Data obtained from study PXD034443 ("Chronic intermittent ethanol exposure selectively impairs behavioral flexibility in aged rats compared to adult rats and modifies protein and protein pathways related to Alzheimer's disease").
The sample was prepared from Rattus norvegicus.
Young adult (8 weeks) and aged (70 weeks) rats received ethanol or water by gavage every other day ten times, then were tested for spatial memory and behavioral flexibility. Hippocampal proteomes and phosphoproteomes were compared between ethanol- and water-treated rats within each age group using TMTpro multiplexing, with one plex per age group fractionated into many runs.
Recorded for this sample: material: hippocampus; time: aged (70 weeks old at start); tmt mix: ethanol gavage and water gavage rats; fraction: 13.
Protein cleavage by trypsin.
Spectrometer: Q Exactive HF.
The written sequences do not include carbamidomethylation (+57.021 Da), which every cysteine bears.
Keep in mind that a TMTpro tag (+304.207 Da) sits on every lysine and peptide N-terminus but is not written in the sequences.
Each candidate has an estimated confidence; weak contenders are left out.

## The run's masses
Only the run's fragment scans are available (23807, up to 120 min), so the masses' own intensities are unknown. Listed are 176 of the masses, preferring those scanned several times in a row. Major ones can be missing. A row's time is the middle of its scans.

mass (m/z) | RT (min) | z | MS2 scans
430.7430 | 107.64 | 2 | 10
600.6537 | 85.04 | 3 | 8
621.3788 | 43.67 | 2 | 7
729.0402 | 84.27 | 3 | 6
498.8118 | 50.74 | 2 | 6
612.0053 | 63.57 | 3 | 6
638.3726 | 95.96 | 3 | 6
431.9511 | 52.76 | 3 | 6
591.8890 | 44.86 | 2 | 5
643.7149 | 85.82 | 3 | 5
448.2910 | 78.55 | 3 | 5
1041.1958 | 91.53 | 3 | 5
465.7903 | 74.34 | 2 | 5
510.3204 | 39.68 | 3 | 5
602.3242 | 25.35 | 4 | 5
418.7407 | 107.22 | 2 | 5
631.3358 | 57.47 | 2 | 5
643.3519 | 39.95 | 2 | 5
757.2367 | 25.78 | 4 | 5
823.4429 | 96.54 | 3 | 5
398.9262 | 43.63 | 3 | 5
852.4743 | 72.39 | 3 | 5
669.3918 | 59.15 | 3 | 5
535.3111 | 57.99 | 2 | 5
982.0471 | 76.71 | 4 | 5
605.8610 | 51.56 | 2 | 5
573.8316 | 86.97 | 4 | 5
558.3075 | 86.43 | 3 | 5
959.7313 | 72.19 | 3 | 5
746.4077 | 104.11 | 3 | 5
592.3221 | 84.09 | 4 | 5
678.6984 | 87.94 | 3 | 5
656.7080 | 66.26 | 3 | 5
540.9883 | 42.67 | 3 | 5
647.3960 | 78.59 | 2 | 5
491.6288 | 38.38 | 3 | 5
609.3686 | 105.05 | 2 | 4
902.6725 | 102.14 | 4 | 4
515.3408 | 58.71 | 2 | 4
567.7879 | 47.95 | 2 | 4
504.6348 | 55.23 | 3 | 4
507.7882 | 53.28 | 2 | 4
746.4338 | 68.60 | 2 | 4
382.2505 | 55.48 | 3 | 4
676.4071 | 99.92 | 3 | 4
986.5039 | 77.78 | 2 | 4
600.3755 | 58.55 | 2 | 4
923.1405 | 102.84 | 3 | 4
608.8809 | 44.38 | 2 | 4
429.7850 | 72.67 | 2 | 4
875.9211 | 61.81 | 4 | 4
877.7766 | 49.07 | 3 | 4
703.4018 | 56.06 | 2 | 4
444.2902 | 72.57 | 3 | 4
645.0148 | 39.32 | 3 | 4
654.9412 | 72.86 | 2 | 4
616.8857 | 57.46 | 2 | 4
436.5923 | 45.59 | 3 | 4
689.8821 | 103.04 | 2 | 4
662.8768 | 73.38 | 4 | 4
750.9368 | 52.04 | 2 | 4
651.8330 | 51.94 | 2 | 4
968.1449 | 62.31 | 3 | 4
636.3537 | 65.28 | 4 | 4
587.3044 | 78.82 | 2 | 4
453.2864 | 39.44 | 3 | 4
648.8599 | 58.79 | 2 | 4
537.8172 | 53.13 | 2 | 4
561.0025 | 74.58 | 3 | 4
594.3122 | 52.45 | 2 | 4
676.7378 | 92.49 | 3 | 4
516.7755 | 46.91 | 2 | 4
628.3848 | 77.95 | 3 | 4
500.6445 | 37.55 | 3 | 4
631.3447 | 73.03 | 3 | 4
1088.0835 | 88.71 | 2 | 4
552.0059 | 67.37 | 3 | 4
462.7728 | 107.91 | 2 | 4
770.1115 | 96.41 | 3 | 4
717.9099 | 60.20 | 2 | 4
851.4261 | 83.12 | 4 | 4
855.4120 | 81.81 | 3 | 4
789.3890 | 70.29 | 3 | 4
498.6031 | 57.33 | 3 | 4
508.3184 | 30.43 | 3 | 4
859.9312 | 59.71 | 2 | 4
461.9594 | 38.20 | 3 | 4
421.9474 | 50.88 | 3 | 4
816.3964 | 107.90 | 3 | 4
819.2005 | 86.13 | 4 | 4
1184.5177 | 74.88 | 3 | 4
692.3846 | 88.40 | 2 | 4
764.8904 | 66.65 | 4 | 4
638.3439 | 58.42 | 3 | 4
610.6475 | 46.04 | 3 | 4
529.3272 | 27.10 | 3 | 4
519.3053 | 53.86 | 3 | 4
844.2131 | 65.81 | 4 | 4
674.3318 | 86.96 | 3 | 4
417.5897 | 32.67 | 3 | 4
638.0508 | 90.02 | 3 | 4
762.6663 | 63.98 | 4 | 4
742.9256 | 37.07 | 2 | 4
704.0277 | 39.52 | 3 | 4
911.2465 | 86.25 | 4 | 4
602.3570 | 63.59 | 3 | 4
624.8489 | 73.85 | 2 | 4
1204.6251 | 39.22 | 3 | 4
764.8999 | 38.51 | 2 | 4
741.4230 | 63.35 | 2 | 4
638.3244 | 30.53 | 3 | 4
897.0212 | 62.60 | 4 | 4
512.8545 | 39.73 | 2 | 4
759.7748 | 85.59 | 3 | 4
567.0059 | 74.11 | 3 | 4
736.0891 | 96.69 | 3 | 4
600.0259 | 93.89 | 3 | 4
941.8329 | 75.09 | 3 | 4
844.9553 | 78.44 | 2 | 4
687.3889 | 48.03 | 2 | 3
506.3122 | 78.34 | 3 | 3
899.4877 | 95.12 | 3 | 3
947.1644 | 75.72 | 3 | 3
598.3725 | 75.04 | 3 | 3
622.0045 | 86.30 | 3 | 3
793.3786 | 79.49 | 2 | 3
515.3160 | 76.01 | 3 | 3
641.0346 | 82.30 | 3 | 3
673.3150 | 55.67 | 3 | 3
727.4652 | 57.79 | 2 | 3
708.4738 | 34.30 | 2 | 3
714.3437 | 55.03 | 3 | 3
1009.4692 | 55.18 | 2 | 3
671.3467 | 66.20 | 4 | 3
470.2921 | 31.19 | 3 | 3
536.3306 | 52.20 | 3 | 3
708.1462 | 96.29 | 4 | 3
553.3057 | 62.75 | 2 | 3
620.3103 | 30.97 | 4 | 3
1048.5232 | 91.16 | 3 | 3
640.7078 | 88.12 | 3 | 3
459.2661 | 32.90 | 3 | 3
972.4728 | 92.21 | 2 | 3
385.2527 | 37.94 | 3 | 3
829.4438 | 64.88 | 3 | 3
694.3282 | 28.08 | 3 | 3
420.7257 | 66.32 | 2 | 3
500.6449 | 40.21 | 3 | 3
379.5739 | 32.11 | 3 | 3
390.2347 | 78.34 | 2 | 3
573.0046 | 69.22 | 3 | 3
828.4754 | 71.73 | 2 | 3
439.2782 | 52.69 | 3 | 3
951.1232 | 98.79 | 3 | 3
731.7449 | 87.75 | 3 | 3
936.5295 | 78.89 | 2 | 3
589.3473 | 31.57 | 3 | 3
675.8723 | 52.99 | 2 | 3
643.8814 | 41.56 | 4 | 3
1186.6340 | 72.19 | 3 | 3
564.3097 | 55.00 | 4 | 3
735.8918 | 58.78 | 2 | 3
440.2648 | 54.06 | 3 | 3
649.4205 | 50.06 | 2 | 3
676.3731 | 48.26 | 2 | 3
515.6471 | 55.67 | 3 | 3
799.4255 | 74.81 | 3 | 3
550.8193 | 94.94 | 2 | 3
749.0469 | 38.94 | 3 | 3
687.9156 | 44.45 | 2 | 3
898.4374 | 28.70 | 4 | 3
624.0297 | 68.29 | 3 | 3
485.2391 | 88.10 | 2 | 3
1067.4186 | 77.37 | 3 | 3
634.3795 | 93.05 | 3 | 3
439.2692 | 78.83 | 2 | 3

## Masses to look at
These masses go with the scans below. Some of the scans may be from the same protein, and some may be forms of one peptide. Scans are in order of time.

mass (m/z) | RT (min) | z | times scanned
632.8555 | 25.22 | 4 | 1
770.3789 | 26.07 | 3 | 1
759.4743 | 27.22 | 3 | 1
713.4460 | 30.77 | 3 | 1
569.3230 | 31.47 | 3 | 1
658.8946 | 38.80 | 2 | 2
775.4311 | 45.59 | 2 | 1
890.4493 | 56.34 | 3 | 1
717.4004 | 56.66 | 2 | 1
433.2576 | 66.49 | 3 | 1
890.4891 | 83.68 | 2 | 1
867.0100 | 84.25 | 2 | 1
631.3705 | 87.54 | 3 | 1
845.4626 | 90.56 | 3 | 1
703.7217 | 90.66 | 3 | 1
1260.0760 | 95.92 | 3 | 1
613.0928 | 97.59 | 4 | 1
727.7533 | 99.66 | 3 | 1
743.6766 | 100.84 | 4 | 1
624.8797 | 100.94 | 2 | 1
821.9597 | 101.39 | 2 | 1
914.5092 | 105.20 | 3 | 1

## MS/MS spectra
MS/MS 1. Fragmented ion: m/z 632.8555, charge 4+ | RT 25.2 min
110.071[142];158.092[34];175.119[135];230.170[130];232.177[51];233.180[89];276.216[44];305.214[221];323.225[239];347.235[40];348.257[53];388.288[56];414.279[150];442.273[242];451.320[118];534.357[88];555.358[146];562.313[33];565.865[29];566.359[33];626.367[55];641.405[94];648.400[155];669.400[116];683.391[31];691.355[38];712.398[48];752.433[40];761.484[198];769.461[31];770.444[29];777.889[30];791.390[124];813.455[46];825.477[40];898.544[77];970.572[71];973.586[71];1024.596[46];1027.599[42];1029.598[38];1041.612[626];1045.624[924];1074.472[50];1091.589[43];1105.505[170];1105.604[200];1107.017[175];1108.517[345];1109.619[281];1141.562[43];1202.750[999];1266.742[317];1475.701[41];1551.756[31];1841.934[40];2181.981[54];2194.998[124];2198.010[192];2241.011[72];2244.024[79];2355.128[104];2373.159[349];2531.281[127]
Best candidate: no reliable match

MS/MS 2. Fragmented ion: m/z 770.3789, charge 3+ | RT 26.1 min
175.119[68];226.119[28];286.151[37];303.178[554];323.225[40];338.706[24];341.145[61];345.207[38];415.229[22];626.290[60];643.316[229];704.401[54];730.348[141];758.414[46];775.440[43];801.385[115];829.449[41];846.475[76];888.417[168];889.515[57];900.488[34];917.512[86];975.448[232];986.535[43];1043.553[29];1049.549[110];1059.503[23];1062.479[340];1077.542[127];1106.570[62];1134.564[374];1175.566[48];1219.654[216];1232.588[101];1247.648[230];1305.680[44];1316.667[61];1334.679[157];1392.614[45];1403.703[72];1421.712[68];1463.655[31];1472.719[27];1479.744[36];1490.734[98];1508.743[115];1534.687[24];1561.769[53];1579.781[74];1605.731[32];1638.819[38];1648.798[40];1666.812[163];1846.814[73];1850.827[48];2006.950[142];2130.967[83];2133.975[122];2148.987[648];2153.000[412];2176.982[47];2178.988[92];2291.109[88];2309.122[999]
Best candidate: RNEAAACGLSSSASPQDQR [confident]
Explained peaks:
2309.122: prec
303.178: y2
1134.564: b8
1062.479: y10
975.448: y9
1247.648: b9
643.316: y5
1219.654: a9
888.417: y8
1666.812: b14
1334.679: b10
2006.950: b17
730.348: y6
1077.542: b7
801.385: y7
1508.743: b12
1049.549: a7
1232.588: y12
1490.734: b12-H2O
917.512: b6
846.475: b5
1579.781: b13
1403.703: b11-H2O
175.119: y1
1421.712: b11
1106.570: a8
341.145: internal PQD
1316.667: b10-H2O
626.290: y5-NH3
889.515: a6
704.401: b3
1561.769: b13-H2O
1175.566: y11
758.414: b4-NH3
1392.614: y13
775.440: b4
829.449: b5-NH3
1648.798: b14-H2O
1638.819: a14
286.151: y2-NH3
900.488: b6-NH3
1605.731: y16
1463.655: y14
226.119: internal PQ
1534.687: y15
1059.503: b18-NH3(2+)
415.229: b5-NH3(2+)

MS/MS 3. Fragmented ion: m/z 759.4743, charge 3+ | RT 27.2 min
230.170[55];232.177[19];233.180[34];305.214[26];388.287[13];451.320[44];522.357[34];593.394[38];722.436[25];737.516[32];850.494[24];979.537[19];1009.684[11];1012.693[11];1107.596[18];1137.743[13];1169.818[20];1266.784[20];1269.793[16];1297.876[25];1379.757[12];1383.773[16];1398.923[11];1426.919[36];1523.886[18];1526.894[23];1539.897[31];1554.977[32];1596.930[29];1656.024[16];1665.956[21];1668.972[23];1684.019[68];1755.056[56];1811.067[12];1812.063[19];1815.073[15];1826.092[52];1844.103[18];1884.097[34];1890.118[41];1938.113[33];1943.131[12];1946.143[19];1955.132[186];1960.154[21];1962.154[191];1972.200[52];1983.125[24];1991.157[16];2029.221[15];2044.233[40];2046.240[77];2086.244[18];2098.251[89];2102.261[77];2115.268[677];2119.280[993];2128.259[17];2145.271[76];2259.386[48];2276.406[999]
Best candidate: KKQEQEAAK [fairly confident]
Explained peaks:
2276.406: prec
1684.019: b6
1755.056: b7
1826.092: b8
451.320: y1
593.394: y3
1426.919: b4
522.357: y2
1554.977: b5
737.516: b1
1539.897: y8
305.214: whole tag
1297.876: b3
722.436: y4
850.494: y5
1169.818: b2
979.537: y6
1107.596: y7
1656.024: a6
1398.923: a4

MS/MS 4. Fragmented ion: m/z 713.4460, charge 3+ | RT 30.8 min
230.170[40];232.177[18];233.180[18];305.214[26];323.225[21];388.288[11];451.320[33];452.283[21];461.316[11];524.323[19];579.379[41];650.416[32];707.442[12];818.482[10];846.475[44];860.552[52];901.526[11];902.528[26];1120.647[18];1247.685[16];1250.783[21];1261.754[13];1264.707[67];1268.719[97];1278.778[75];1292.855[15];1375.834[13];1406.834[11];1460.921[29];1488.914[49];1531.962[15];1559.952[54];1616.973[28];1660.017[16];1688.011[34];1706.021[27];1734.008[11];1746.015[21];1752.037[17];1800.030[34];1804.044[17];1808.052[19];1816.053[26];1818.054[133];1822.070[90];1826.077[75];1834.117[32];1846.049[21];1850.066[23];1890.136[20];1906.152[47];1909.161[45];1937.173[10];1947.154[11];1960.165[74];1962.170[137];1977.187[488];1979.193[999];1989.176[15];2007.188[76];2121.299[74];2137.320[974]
Best candidate: RAQGEKPLAGAK [fairly confident]
Explained peaks:
1278.778: b6
1559.952: b9
860.552: y6
1488.914: b8
846.475: b5
579.379: y3
1688.011: b11
451.320: y1
650.416: y4
1460.921: y9-H2O
1616.973: b10
305.214: whole tag
1250.783: a6
1660.017: y11-H2O
1292.855: y7
1531.962: a9
1375.834: b7
1261.754: b6-NH3
707.442: prec-H2O(3+)
461.316: b1
818.482: a5

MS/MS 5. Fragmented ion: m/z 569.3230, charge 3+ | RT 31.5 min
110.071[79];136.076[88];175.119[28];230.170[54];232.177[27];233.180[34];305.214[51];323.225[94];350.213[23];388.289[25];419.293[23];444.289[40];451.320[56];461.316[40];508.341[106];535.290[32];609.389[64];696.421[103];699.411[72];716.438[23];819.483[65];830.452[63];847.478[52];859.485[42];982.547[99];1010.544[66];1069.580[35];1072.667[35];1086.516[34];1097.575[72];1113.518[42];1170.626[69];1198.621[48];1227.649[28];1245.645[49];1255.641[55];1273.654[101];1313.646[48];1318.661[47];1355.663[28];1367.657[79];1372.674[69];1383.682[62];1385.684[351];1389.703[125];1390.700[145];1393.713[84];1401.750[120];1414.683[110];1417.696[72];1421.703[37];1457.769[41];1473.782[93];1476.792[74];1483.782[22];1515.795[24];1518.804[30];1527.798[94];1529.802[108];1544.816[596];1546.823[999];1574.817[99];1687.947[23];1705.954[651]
Best candidate: RPASMYSTGK [confident]
Explained peaks:
1705.954: prec
508.341: y2
696.421: y4
982.547: a6
136.076: imm(Y)
699.411: b4-NH3
1097.575: b7
1170.626: a8
1010.544: b6
819.483: a5
609.389: y3
830.452: b5-NH3
451.320: y1
1255.641: b9
847.478: b5
305.214: whole tag
1245.645: y9
1198.621: b8
859.485: y5
461.316: b1
1069.580: a7
1227.649: a9
716.438: b4
350.213: b4-NH3(2+)

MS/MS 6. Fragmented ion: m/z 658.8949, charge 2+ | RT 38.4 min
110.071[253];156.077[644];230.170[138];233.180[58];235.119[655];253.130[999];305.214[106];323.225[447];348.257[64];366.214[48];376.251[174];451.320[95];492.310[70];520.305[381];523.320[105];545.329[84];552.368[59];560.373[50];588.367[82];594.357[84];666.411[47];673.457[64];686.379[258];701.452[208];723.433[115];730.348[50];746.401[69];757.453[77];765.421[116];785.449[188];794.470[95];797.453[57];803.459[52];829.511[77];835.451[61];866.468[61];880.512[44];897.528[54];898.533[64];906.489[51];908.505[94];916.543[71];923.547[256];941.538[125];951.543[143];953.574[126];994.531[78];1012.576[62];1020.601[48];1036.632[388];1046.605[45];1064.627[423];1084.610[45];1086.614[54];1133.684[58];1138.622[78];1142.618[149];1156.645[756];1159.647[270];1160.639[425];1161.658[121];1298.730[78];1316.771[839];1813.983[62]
Best candidate: AFAGNTK [fairly confident]
Explained peaks:
376.251: b1
941.538: y6
765.421: b5
723.433: y4
305.214: whole tag
523.320: b2
451.320: y1
794.470: y5
594.357: b3
348.257: a1
866.468: b6
552.368: y2
666.411: y3

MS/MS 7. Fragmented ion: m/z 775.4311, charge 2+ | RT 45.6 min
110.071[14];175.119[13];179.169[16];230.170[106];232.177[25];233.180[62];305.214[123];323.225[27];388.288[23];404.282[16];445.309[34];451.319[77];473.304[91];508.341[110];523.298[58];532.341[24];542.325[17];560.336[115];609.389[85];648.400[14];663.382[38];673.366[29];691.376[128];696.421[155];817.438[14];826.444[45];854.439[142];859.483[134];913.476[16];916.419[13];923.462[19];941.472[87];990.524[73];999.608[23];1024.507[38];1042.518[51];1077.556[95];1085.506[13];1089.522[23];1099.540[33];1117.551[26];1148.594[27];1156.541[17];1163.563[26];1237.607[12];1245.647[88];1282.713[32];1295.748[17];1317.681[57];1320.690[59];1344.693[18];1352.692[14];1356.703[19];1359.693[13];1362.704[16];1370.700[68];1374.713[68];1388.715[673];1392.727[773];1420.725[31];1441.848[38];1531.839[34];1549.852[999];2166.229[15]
Relative to scan 5, this peptide measures about 156.10 Da lighter. Recurring here: scan 5's y1, y2, y3, y4 and y5. Shifted by that mass: scan 5's b4 to 560.336 (b3 here), b5 to 691.376 (b4 here), b6 to 854.439 (b5 here), b7 to 941.472 (b6 here), b8 to 1042.518 (b7 here).
Best candidate: PASMYSTGK [confident]
Explained peaks:
1549.852: prec
696.421: y4
854.439: b5
859.483: y5
691.376: b4
305.214: whole tag
560.336: b3
508.341: y2
1077.556: y7
473.304: b2
941.472: b6
609.389: y3
451.319: y1
990.524: y6
1042.518: b7
826.444: a5
663.382: a4
1024.507: b7-H2O
445.309: a2
1099.540: b8
673.366: b4-H2O
1148.594: y8
532.341: a3
923.462: b6-H2O
542.325: b3-H2O
913.476: a6

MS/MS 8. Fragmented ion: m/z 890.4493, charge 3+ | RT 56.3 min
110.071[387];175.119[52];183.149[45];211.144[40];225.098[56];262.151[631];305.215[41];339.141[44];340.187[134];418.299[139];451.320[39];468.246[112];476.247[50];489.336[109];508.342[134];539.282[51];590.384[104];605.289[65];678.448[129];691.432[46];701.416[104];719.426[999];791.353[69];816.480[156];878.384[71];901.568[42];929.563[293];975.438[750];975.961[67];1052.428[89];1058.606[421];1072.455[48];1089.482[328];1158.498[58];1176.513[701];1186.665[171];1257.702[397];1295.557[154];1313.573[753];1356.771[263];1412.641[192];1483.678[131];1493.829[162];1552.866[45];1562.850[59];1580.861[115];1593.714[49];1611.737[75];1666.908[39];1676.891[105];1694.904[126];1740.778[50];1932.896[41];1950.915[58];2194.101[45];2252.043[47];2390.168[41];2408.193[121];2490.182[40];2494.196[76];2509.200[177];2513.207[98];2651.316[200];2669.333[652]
Best candidate: LATEPLEQAVHSNPSGEEVDSR [confident]
Explained peaks:
719.426: b4
1313.573: y12
975.438: y9
1176.513: y11
2669.333: prec
262.151: y2
1058.606: b7
1257.702: b9
110.071: imm(H)
1089.482: y10
929.563: b6
1356.771: b10
1412.641: y13
1186.665: b8
1493.829: b11
816.480: b5
1295.557: y12-H2O
418.299: b1
340.187: internal EPL
1483.678: y14
1694.904: b13
2408.193: b20
1580.861: b12
468.246: internal PLEQ
489.336: b2
1676.891: b13-H2O
590.384: b3
701.416: b4-H2O
1611.737: y15
878.384: y8
791.353: y7
975.961: y18(2+)
605.289: y5
1562.850: b12-H2O
1950.915: y18
1158.498: y11-H2O
225.098: internal HS
175.119: y1
539.282: internal PLEQA
1740.778: y16
476.247: y4
1593.714: y15-H2O
1072.455: y10-NH3
2252.043: y21
691.432: a4
2194.101: b18
1552.866: a12
183.149: internal PL-CO
339.141: internal HSN
901.568: a6
305.215: whole tag
2390.168: b20-H2O
1932.896: y18-H2O
211.144: internal PL
1666.908: a13

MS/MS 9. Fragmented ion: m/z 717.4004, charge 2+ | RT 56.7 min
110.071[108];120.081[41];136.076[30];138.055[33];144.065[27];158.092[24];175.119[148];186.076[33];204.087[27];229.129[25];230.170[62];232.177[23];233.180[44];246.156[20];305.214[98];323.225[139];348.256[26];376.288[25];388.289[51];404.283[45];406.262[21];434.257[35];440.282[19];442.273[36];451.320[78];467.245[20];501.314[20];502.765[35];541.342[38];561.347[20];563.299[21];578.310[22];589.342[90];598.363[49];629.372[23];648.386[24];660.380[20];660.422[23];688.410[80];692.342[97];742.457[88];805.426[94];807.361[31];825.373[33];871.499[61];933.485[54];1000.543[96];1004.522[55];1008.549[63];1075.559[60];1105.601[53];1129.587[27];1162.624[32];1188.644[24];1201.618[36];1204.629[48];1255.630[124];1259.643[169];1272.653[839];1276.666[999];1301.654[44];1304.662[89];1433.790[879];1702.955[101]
Best candidate: EEELQAALAR [confident]
Explained peaks:
1433.790: prec
175.119: y1
305.214: whole tag
692.342: b3
1000.543: y9
805.426: b4
742.457: y7
871.499: y8
1075.559: b7
1004.522: b6
933.485: b5
434.257: b1
229.129: y2-NH3
1188.644: b8
158.092: y1-NH3
629.372: y6
406.262: a1
563.299: b2
501.314: y5
246.156: y2

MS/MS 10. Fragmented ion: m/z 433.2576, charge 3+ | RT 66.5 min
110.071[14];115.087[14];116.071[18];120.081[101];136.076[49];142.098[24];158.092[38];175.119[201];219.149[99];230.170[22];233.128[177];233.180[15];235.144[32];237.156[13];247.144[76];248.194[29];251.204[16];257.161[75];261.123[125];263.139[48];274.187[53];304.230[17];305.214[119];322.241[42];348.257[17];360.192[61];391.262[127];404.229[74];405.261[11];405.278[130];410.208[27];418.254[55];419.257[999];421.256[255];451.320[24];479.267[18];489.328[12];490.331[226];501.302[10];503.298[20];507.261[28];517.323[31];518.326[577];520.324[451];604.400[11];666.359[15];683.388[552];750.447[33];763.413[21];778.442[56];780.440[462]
Best candidate: NVPYVFVR [confident]
Explained peaks:
419.257: b1
518.326: b2
683.388: y5
780.440: y6
520.324: y4
421.256: y3
490.331: a2
175.119: y1
233.128: internal PY-CO
391.262: a1
261.123: internal PY
305.214: whole tag
120.081: imm(F)
219.149: internal VF-CO
247.144: internal VF
257.161: y2-NH3
404.229: y3-NH3
360.192: internal VPY
778.442: b4
274.187: y2
136.076: imm(Y)
263.139: internal YV
158.092: y1-NH3
750.447: a4
235.144: internal YV-CO
507.261: internal PYVF
410.208: internal YVF
763.413: y6-NH3
503.298: y4-NH3
666.359: y5-NH3
501.302: b2-NH3

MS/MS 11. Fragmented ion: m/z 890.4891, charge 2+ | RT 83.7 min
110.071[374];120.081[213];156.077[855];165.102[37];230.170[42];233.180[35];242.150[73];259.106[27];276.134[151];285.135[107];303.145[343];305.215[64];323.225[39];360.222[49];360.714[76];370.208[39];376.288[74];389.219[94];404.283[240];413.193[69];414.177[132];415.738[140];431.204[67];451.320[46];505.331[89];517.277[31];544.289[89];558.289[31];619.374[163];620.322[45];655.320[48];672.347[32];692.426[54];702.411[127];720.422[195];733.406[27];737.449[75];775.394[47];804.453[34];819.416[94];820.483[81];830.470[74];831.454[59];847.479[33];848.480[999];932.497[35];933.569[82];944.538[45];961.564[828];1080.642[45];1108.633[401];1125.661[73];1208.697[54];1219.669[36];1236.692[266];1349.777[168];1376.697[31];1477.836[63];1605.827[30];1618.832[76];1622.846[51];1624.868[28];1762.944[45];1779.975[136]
Best candidate: VTNTQIFQLQFH [confident]
Explained peaks:
848.480: b5
156.077: y1
961.564: b6
1108.633: b7
110.071: imm(H)
303.145: y2
1236.692: b8
404.283: b1
120.081: imm(F)
720.422: b4
1349.777: b9
619.374: b3
276.134: internal FQ
1779.975: prec
414.177: y3-NH3
702.411: b4-H2O
285.135: y2-H2O
389.219: internal QIF
819.416: y6
505.331: b2
544.289: y4
933.569: a6
820.483: a5
376.288: a1
830.470: b5-H2O
242.150: internal QI
413.193: y3-H2O
431.204: y3
305.215: whole tag
1477.836: b10
831.454: b5-NH3
692.426: a4
1208.697: a8
655.320: y5-NH3
1080.642: a7
944.538: b6-NH3
370.208: internal QLQ
1219.669: b8-NH3
932.497: y7
672.347: y5
517.277: internal QIFQ
1376.697: y11

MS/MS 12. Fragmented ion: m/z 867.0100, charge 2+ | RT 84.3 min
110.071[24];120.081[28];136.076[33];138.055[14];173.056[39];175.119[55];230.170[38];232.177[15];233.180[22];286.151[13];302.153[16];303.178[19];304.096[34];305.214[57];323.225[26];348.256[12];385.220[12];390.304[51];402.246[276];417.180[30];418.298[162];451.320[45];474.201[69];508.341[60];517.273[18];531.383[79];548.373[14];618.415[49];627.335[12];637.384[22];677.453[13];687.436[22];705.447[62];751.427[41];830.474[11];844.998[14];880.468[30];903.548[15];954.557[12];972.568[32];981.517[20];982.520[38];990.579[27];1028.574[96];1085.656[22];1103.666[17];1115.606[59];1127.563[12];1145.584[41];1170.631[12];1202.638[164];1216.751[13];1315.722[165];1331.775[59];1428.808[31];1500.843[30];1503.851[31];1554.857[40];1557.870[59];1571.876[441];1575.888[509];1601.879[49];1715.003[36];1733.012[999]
Best candidate: LISSPTSLIDVGAR [confident]
Explained peaks:
1733.012: prec
402.246: y4
1315.722: y13
1202.638: y12
418.298: b1
1028.574: y10
531.383: b2
705.447: b4
1331.775: b10
1115.606: y11
305.214: whole tag
175.119: y1
390.304: a1
618.415: b3
972.568: b7-H2O
990.579: b7
1085.656: b8-H2O
687.436: b4-H2O
303.178: y3
517.273: y5
1103.666: b8
903.548: b6
286.151: y3-NH3
1216.751: b9
677.453: a4
385.220: y4-NH3
627.335: internal PTSLID
830.474: y8

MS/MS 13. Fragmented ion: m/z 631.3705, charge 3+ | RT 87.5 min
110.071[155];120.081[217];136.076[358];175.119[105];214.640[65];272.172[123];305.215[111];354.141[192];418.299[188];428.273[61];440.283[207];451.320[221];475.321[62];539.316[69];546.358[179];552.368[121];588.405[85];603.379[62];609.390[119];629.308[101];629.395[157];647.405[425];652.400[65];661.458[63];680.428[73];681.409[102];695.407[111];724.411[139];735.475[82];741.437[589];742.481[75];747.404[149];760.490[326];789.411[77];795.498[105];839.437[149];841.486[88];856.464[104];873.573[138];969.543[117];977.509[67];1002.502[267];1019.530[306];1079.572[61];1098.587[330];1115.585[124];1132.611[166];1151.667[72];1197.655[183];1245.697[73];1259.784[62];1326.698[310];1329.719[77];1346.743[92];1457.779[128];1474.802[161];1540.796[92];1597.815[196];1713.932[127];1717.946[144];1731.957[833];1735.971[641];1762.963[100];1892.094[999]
Best candidate: IQTLIYDALERPR [confident]
Explained peaks:
1892.094: prec
741.437: y6
647.405: b3
136.076: imm(Y)
760.490: b4
1019.530: y8
1002.502: y8-NH3
418.299: b1
546.358: b2
1132.611: y9
1474.802: y12
629.395: b3-H2O
839.437: y7-NH3
724.411: y6-NH3
873.573: b5
1457.779: y12-NH3
1115.585: y9-NH3
272.172: y2
305.215: whole tag
175.119: y1
856.464: y7
1346.743: y11
1329.719: y11-NH3
742.481: b4-H2O
1245.697: y10
1151.667: b7
214.640: y3(2+)
428.273: y3

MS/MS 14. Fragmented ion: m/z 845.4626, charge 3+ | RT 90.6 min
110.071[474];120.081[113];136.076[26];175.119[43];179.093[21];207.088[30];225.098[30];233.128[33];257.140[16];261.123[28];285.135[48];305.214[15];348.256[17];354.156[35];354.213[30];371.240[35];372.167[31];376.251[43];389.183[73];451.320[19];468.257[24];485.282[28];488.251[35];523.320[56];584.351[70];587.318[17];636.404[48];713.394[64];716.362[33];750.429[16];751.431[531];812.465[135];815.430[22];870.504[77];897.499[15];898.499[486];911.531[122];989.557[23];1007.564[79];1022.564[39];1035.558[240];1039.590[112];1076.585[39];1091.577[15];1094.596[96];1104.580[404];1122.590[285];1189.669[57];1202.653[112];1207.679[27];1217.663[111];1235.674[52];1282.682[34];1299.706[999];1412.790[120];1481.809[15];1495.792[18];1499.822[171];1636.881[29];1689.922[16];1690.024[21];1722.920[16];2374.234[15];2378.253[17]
Best candidate: AFLDFHSLPYQVVEVNPVR [confident]
Explained peaks:
1299.706: y11
751.431: b4
898.499: b5
110.071: imm(H)
1104.580: b7-H2O
1122.590: b7
1035.558: b6
1499.822: y13
812.465: y7
911.531: y8
1412.790: y12
120.081: imm(F)
1202.653: y10
1039.590: y9
1217.663: b8-H2O
1094.596: a7
1007.564: a6
870.504: a5
389.183: internal PYQ
584.351: y5
713.394: y6
523.320: b2
1235.674: b8
636.404: b3
285.135: internal FH
376.251: b1
175.119: y1
1022.564: y9-NH3
488.251: internal PYQV
354.156: internal FHS-H2O
371.240: y3
1282.682: y11-NH3
716.362: internal PYQVVE
233.128: internal PY-CO
372.167: internal FHS
354.213: y3-NH3
225.098: internal HS
207.088: internal HS-H2O
1636.881: y14
261.123: internal PY
485.282: y4
1207.679: a8
136.076: imm(Y)
468.257: y4-NH3
1495.792: b10
587.318: internal PYQVV
348.256: a1
257.140: internal FH-CO
1722.920: b12
305.214: whole tag
1481.809: y13-H2O

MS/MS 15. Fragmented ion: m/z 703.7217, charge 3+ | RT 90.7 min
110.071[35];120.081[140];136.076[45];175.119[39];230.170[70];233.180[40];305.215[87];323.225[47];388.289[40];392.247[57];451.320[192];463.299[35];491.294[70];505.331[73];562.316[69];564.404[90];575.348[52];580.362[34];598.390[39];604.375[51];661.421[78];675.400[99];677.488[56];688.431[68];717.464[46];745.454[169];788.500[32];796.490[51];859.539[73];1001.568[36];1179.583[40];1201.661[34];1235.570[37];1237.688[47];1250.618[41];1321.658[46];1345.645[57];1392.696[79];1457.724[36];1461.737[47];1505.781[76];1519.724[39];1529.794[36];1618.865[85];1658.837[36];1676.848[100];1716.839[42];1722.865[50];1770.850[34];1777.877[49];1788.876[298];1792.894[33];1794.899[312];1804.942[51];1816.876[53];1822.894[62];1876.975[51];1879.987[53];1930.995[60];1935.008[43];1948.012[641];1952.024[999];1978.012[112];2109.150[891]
Best candidate: WLLAAAGVEYEEK + a sodium ion in place of a proton (+21.982 Da) (site open) [fairly confident]
Explained peaks:
2109.150: prec
451.320: y1
305.215: whole tag
1618.865: y12
1392.696: y10
1505.781: y11
859.539: b5
491.294: b1
604.375: b2
1237.688: b9
717.464: b3
1321.658: y9
136.076: imm(Y)
1250.618: y8
1179.583: y7
1658.837: b12
1529.794: b11
463.299: a1
580.362: y2
788.500: b4

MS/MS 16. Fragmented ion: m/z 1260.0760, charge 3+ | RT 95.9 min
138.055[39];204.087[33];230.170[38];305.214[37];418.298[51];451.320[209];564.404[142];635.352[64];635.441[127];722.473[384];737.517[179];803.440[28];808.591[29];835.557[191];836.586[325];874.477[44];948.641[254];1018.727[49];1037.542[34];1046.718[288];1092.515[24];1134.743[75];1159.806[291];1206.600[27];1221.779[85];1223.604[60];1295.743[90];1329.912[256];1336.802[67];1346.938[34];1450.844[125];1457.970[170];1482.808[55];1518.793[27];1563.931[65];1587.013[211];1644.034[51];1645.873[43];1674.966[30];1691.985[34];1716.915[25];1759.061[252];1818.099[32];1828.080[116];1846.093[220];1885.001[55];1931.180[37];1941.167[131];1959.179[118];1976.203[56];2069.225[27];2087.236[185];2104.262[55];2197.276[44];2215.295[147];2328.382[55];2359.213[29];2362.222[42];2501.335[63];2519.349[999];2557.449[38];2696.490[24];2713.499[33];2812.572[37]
Best candidate: KVPILVAQEGDSLQQLNDSSVIISALK [confident]
Explained peaks:
722.473: y4
836.586: b2
1159.806: b5
1046.718: b4
1329.912: b7
948.641: y6
1759.061: b11
1846.093: b12
1587.013: b9
451.320: y1
835.557: y5
2087.236: b14
737.517: b1
1457.970: b8
2215.295: b15
564.404: y2
1941.167: b13-H2O
635.441: y3
1450.844: y11
1959.179: b13
1828.080: b12-H2O
1221.779: y9
1134.743: y8
1336.802: y10
1563.931: y12
2328.382: b16
1644.034: b10
1018.727: a4
2197.276: b15-H2O
2557.449: b18
2812.572: b21-H2O
1931.180: a13
305.214: whole tag
1691.985: y13
2713.499: b20-H2O
1818.099: a12
1674.966: y13-NH3
808.591: a2
2069.225: b14-H2O

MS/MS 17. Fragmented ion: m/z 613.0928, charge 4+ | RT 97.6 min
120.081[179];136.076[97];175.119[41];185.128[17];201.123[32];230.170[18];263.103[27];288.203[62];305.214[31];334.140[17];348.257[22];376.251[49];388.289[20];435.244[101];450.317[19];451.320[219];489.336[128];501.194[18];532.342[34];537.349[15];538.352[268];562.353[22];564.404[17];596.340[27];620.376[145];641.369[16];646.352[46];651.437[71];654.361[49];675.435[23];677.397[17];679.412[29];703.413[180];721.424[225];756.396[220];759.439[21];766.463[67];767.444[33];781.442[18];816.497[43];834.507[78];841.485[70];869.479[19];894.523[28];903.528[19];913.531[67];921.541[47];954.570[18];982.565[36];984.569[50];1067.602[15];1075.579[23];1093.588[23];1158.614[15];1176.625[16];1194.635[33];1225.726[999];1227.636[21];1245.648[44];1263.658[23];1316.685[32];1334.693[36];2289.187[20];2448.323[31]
Best candidate: ALMTLSGDTSALAFDLSK [confident]
Explained peaks:
538.352: y2
721.424: b4
756.396: y12-NH3(2+)
451.320: y1
703.413: b4-H2O
120.081: imm(F)
620.376: b3
489.336: b2
834.507: b5
651.437: y3
766.463: y4
913.531: y5
984.569: y6
376.251: b1
921.541: b6
816.497: b5-H2O
1334.693: b11-H2O
1194.635: b9
201.123: internal LS
305.214: whole tag
263.103: internal FD
1263.658: b10-H2O
1093.588: b8
1075.579: b8-H2O
348.257: a1
903.528: b6-H2O
185.128: internal AL
334.140: internal AFD
1176.625: b9-H2O

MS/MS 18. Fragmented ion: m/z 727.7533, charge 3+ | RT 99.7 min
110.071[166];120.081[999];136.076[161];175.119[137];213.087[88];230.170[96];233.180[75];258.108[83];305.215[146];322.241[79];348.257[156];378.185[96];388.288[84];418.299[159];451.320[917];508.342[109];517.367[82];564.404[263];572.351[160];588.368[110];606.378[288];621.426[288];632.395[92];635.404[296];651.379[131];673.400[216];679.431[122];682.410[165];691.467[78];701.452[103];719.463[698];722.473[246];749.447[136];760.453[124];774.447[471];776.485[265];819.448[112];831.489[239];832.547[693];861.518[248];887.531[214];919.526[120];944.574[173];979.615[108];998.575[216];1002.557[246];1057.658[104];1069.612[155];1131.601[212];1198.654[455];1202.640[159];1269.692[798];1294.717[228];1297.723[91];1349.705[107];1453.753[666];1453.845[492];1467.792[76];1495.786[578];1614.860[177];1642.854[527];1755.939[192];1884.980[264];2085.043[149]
Best candidate: LTSIIFAEDITTGQVLR [confident]
Explained peaks:
120.081: imm(F)
719.463: b4
832.547: b5
774.447: y7
606.378: b3
1002.557: y9
1294.717: b9
673.400: y6
887.531: y8
1131.601: y10
572.351: y5
418.299: b1
1202.640: y11
305.215: whole tag
175.119: y1
588.368: b3-H2O
979.615: b6
1349.705: y12
701.452: b4-H2O
691.467: a4

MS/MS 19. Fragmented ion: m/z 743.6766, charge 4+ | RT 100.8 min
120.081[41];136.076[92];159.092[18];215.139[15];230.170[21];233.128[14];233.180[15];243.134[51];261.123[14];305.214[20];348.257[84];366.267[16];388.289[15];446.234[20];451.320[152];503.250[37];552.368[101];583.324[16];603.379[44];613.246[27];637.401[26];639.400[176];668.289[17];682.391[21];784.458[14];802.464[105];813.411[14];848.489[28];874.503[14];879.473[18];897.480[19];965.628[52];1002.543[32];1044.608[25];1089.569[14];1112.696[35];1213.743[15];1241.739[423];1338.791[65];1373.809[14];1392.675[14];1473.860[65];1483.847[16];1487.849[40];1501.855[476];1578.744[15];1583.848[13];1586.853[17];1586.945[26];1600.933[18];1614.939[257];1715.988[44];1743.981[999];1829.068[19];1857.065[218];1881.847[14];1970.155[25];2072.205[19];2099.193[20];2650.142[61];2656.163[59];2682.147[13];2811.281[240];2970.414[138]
Best candidate: LKDFEPYLEILEAYSTK [confident]
Explained peaks:
1743.981: b9
1501.855: b7
1241.739: b5
1614.939: b8
1857.065: b10
639.400: y3
451.320: y1
802.464: y4
552.368: y2
136.076: imm(Y)
1338.791: b6
1473.860: a7
965.628: b3
243.134: internal LE
1715.988: a9
120.081: imm(F)
503.250: internal EPYL
1112.696: b4
1002.543: y6
1586.945: a8
1970.155: b11
2099.193: b12
305.214: whole tag
1829.068: a10
1483.847: b7-H2O
1213.743: a5
215.139: internal LE-CO
784.458: y4-H2O
261.123: internal PY
233.128: internal PY-CO

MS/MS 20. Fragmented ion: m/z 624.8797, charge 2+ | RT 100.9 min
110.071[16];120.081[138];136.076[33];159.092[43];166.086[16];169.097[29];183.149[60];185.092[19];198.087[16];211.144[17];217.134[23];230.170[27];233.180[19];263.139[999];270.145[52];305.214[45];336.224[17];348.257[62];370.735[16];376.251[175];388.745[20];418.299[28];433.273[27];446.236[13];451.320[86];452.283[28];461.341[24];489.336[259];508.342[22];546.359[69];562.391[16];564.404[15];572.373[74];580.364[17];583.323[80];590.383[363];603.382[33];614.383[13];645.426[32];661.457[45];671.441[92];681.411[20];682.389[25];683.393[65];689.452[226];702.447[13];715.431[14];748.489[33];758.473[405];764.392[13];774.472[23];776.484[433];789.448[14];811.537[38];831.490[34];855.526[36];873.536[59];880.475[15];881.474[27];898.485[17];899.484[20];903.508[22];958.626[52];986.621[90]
Best candidate: AITVSPIPF [confident]
Explained peaks:
263.139: y2
776.484: b5
758.473: b5-H2O
590.383: b3
489.336: b2
689.452: b4
376.251: b1
120.081: imm(F)
671.441: b4-H2O
986.621: b7
572.373: b3-H2O
348.257: a1
183.149: internal PI-CO
873.536: b6
958.626: a7
661.457: a4
305.214: whole tag
855.526: b6-H2O
748.489: a5
461.341: a2
185.092: internal SP
211.144: internal PI
166.086: y1
562.391: a3

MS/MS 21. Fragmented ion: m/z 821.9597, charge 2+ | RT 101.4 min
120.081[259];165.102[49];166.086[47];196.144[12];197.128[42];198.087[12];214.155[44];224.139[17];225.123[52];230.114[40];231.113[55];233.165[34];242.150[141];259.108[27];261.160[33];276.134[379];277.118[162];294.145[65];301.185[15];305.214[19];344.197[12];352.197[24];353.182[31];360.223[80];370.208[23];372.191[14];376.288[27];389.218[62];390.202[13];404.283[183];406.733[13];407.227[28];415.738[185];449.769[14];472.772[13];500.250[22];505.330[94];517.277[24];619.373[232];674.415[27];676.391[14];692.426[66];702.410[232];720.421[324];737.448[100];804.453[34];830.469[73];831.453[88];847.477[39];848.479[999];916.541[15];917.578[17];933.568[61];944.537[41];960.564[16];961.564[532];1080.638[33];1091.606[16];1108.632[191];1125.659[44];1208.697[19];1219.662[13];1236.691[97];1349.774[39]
Against scan 11, this peptide measures about 137.06 Da lighter. Recurring here: scan 11's b2, b3, b4, b5, b6, b7, b8 and b9. Shifted by that mass: scan 11's y2 to 166.086 (y1 here), y3 to 294.145 (y2 here), y4 to 407.227 (y3 here).
Best candidate: VTNTQIFQLQF [confident]
Explained peaks:
848.479: b5
961.564: b6
276.134: y2-H2O
720.421: b4
120.081: imm(F)
702.410: b4-H2O
619.373: b3
1108.632: b7
404.283: b1
277.118: y2-NH3
242.150: internal QI
1236.691: b8
505.330: b2
831.453: b5-NH3
830.469: b5-H2O
692.426: a4
294.145: y2
389.218: y3-H2O
933.568: a6
166.086: y1
214.155: internal QI-CO
944.537: b6-NH3
230.114: internal TQ
1349.774: b9
233.165: internal IF-CO
1080.638: a7
261.160: internal IF
407.227: y3
376.288: a1
517.277: y4-H2O
370.208: internal QLQ
305.214: whole tag
1208.697: a8
1091.606: b7-NH3
390.202: y3-NH3
1219.662: b8-NH3

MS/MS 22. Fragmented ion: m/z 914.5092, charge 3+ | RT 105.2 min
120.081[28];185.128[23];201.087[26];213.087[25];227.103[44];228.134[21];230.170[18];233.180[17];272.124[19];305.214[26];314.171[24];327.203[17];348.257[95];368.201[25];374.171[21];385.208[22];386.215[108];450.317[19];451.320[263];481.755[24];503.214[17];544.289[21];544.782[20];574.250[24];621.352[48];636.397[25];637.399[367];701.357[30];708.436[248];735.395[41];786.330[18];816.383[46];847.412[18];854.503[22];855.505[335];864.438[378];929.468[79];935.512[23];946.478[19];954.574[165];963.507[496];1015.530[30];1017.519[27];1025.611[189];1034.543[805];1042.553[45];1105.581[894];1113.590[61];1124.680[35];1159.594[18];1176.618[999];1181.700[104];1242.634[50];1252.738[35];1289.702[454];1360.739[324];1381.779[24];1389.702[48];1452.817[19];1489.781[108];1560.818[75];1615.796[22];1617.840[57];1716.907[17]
Best candidate: STQNEVAAALAEAGVAVFAWK [confident]
Explained peaks:
1176.618: b9
1105.581: b8
1034.543: b7
963.507: b6
1289.702: b10
864.438: b5
637.399: y2
855.505: y4
1360.739: b11
451.320: y1
708.436: y3
1025.611: y6
954.574: y5
1489.781: b12
1181.700: y8
1560.818: b13
1617.840: b14
621.352: b3
735.395: b4
1252.738: y9
1124.680: y7
120.081: imm(F)
1017.519: b7-NH3
305.214: whole tag
201.087: internal AE
314.171: internal LAE
1381.779: y10
185.128: internal AL
935.512: a6
385.208: internal ALAE
228.134: internal AGV
1452.817: y11
272.124: internal AEA
946.478: b6-NH3
1159.594: b9-NH3
847.412: b5-NH3
327.203: internal AAAL
1716.907: b15

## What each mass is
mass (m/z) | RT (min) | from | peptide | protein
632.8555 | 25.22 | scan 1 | unlabelled | -
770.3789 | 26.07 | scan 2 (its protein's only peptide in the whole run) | RNEAAACGLSSSASPQDQR | Amer3 (rests on one peptide)
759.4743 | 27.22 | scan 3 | KKQEQEAAK | Cars1
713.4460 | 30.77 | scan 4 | RAQGEKPLAGAK | Ahcyl1
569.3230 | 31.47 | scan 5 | RPASMYSTGK | Trim2
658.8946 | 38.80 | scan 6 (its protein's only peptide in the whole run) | AFAGNTK | Epha6 (rests on one peptide)
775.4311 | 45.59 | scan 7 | PASMYSTGK | Trim2
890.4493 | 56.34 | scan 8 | LATEPLEQAVHSNPSGEEVDSR | Cars1
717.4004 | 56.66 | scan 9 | EEELQAALAR | Myh9
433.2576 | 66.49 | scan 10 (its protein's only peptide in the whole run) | NVPYVFVR | Snu13 (rests on one peptide)
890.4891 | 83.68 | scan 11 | VTNTQIFQLQFH | Dnajc6
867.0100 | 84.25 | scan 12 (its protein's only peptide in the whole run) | LISSPTSLIDVGAR | Sbf2 (rests on one peptide)
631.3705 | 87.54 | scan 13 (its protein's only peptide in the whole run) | IQTLIYDALERPR | Kcnq3 (rests on one peptide)
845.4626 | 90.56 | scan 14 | AFLDFHSLPYQVVEVNPVR | Ptges2
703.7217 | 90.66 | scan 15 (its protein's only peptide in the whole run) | WLLAAAGVEYEEK and a sodium ion in place of a proton (+21.982 Da), position not fixed by the fragments | Gsta6 (rests on one peptide)
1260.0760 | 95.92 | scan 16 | KVPILVAQEGDSLQQLNDSSVIISALK | Ptges2
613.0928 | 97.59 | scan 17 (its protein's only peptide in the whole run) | ALMTLSGDTSALAFDLSK | Paxx (rests on one peptide)
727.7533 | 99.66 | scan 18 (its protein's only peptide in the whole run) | LTSIIFAEDITTGQVLR | Nup210 (rests on one peptide)
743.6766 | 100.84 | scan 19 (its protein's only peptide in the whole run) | LKDFEPYLEILEAYSTK | Sgpl1 (rests on one peptide)
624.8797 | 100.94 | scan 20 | AITVSPIPF | Dnajc6
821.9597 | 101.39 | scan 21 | VTNTQIFQLQF | Dnajc6
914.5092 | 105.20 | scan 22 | STQNEVAAALAEAGVAVFAWK | Ahcyl1

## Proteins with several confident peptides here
- Scans 3 and 8: 2 peptides of Cysteine--tRNA ligase, cytoplasmic (Cars1, A6HYC6). These scans cover residues 244-265 and 754-762 of its 831 residues.
- Scans 4 and 22: 2 peptides of S-adenosylhomocysteine hydrolase-like protein 1 (Ahcyl1, B5DFN2). These scans cover residues 89-100 and 134-154 of its 483 residues.
- Scans 5 and 7: 2 peptides of Tripartite motif-containing protein 2 (Trim2, D3ZQG6). These scans cover residues 453-462 of its 744 residues.
- Scans 11, 20 and 21: 3 peptides of Auxilin (Dnajc6, A0A8I6AMT9). These scans cover residues 290-298 and 370-381 of its 968 residues.
- Scans 14 and 16: 2 peptides of Prostaglandin E synthase 2 (Ptges2, D4AE56). These scans cover residues 117-135 and 146-172 of its 392 residues.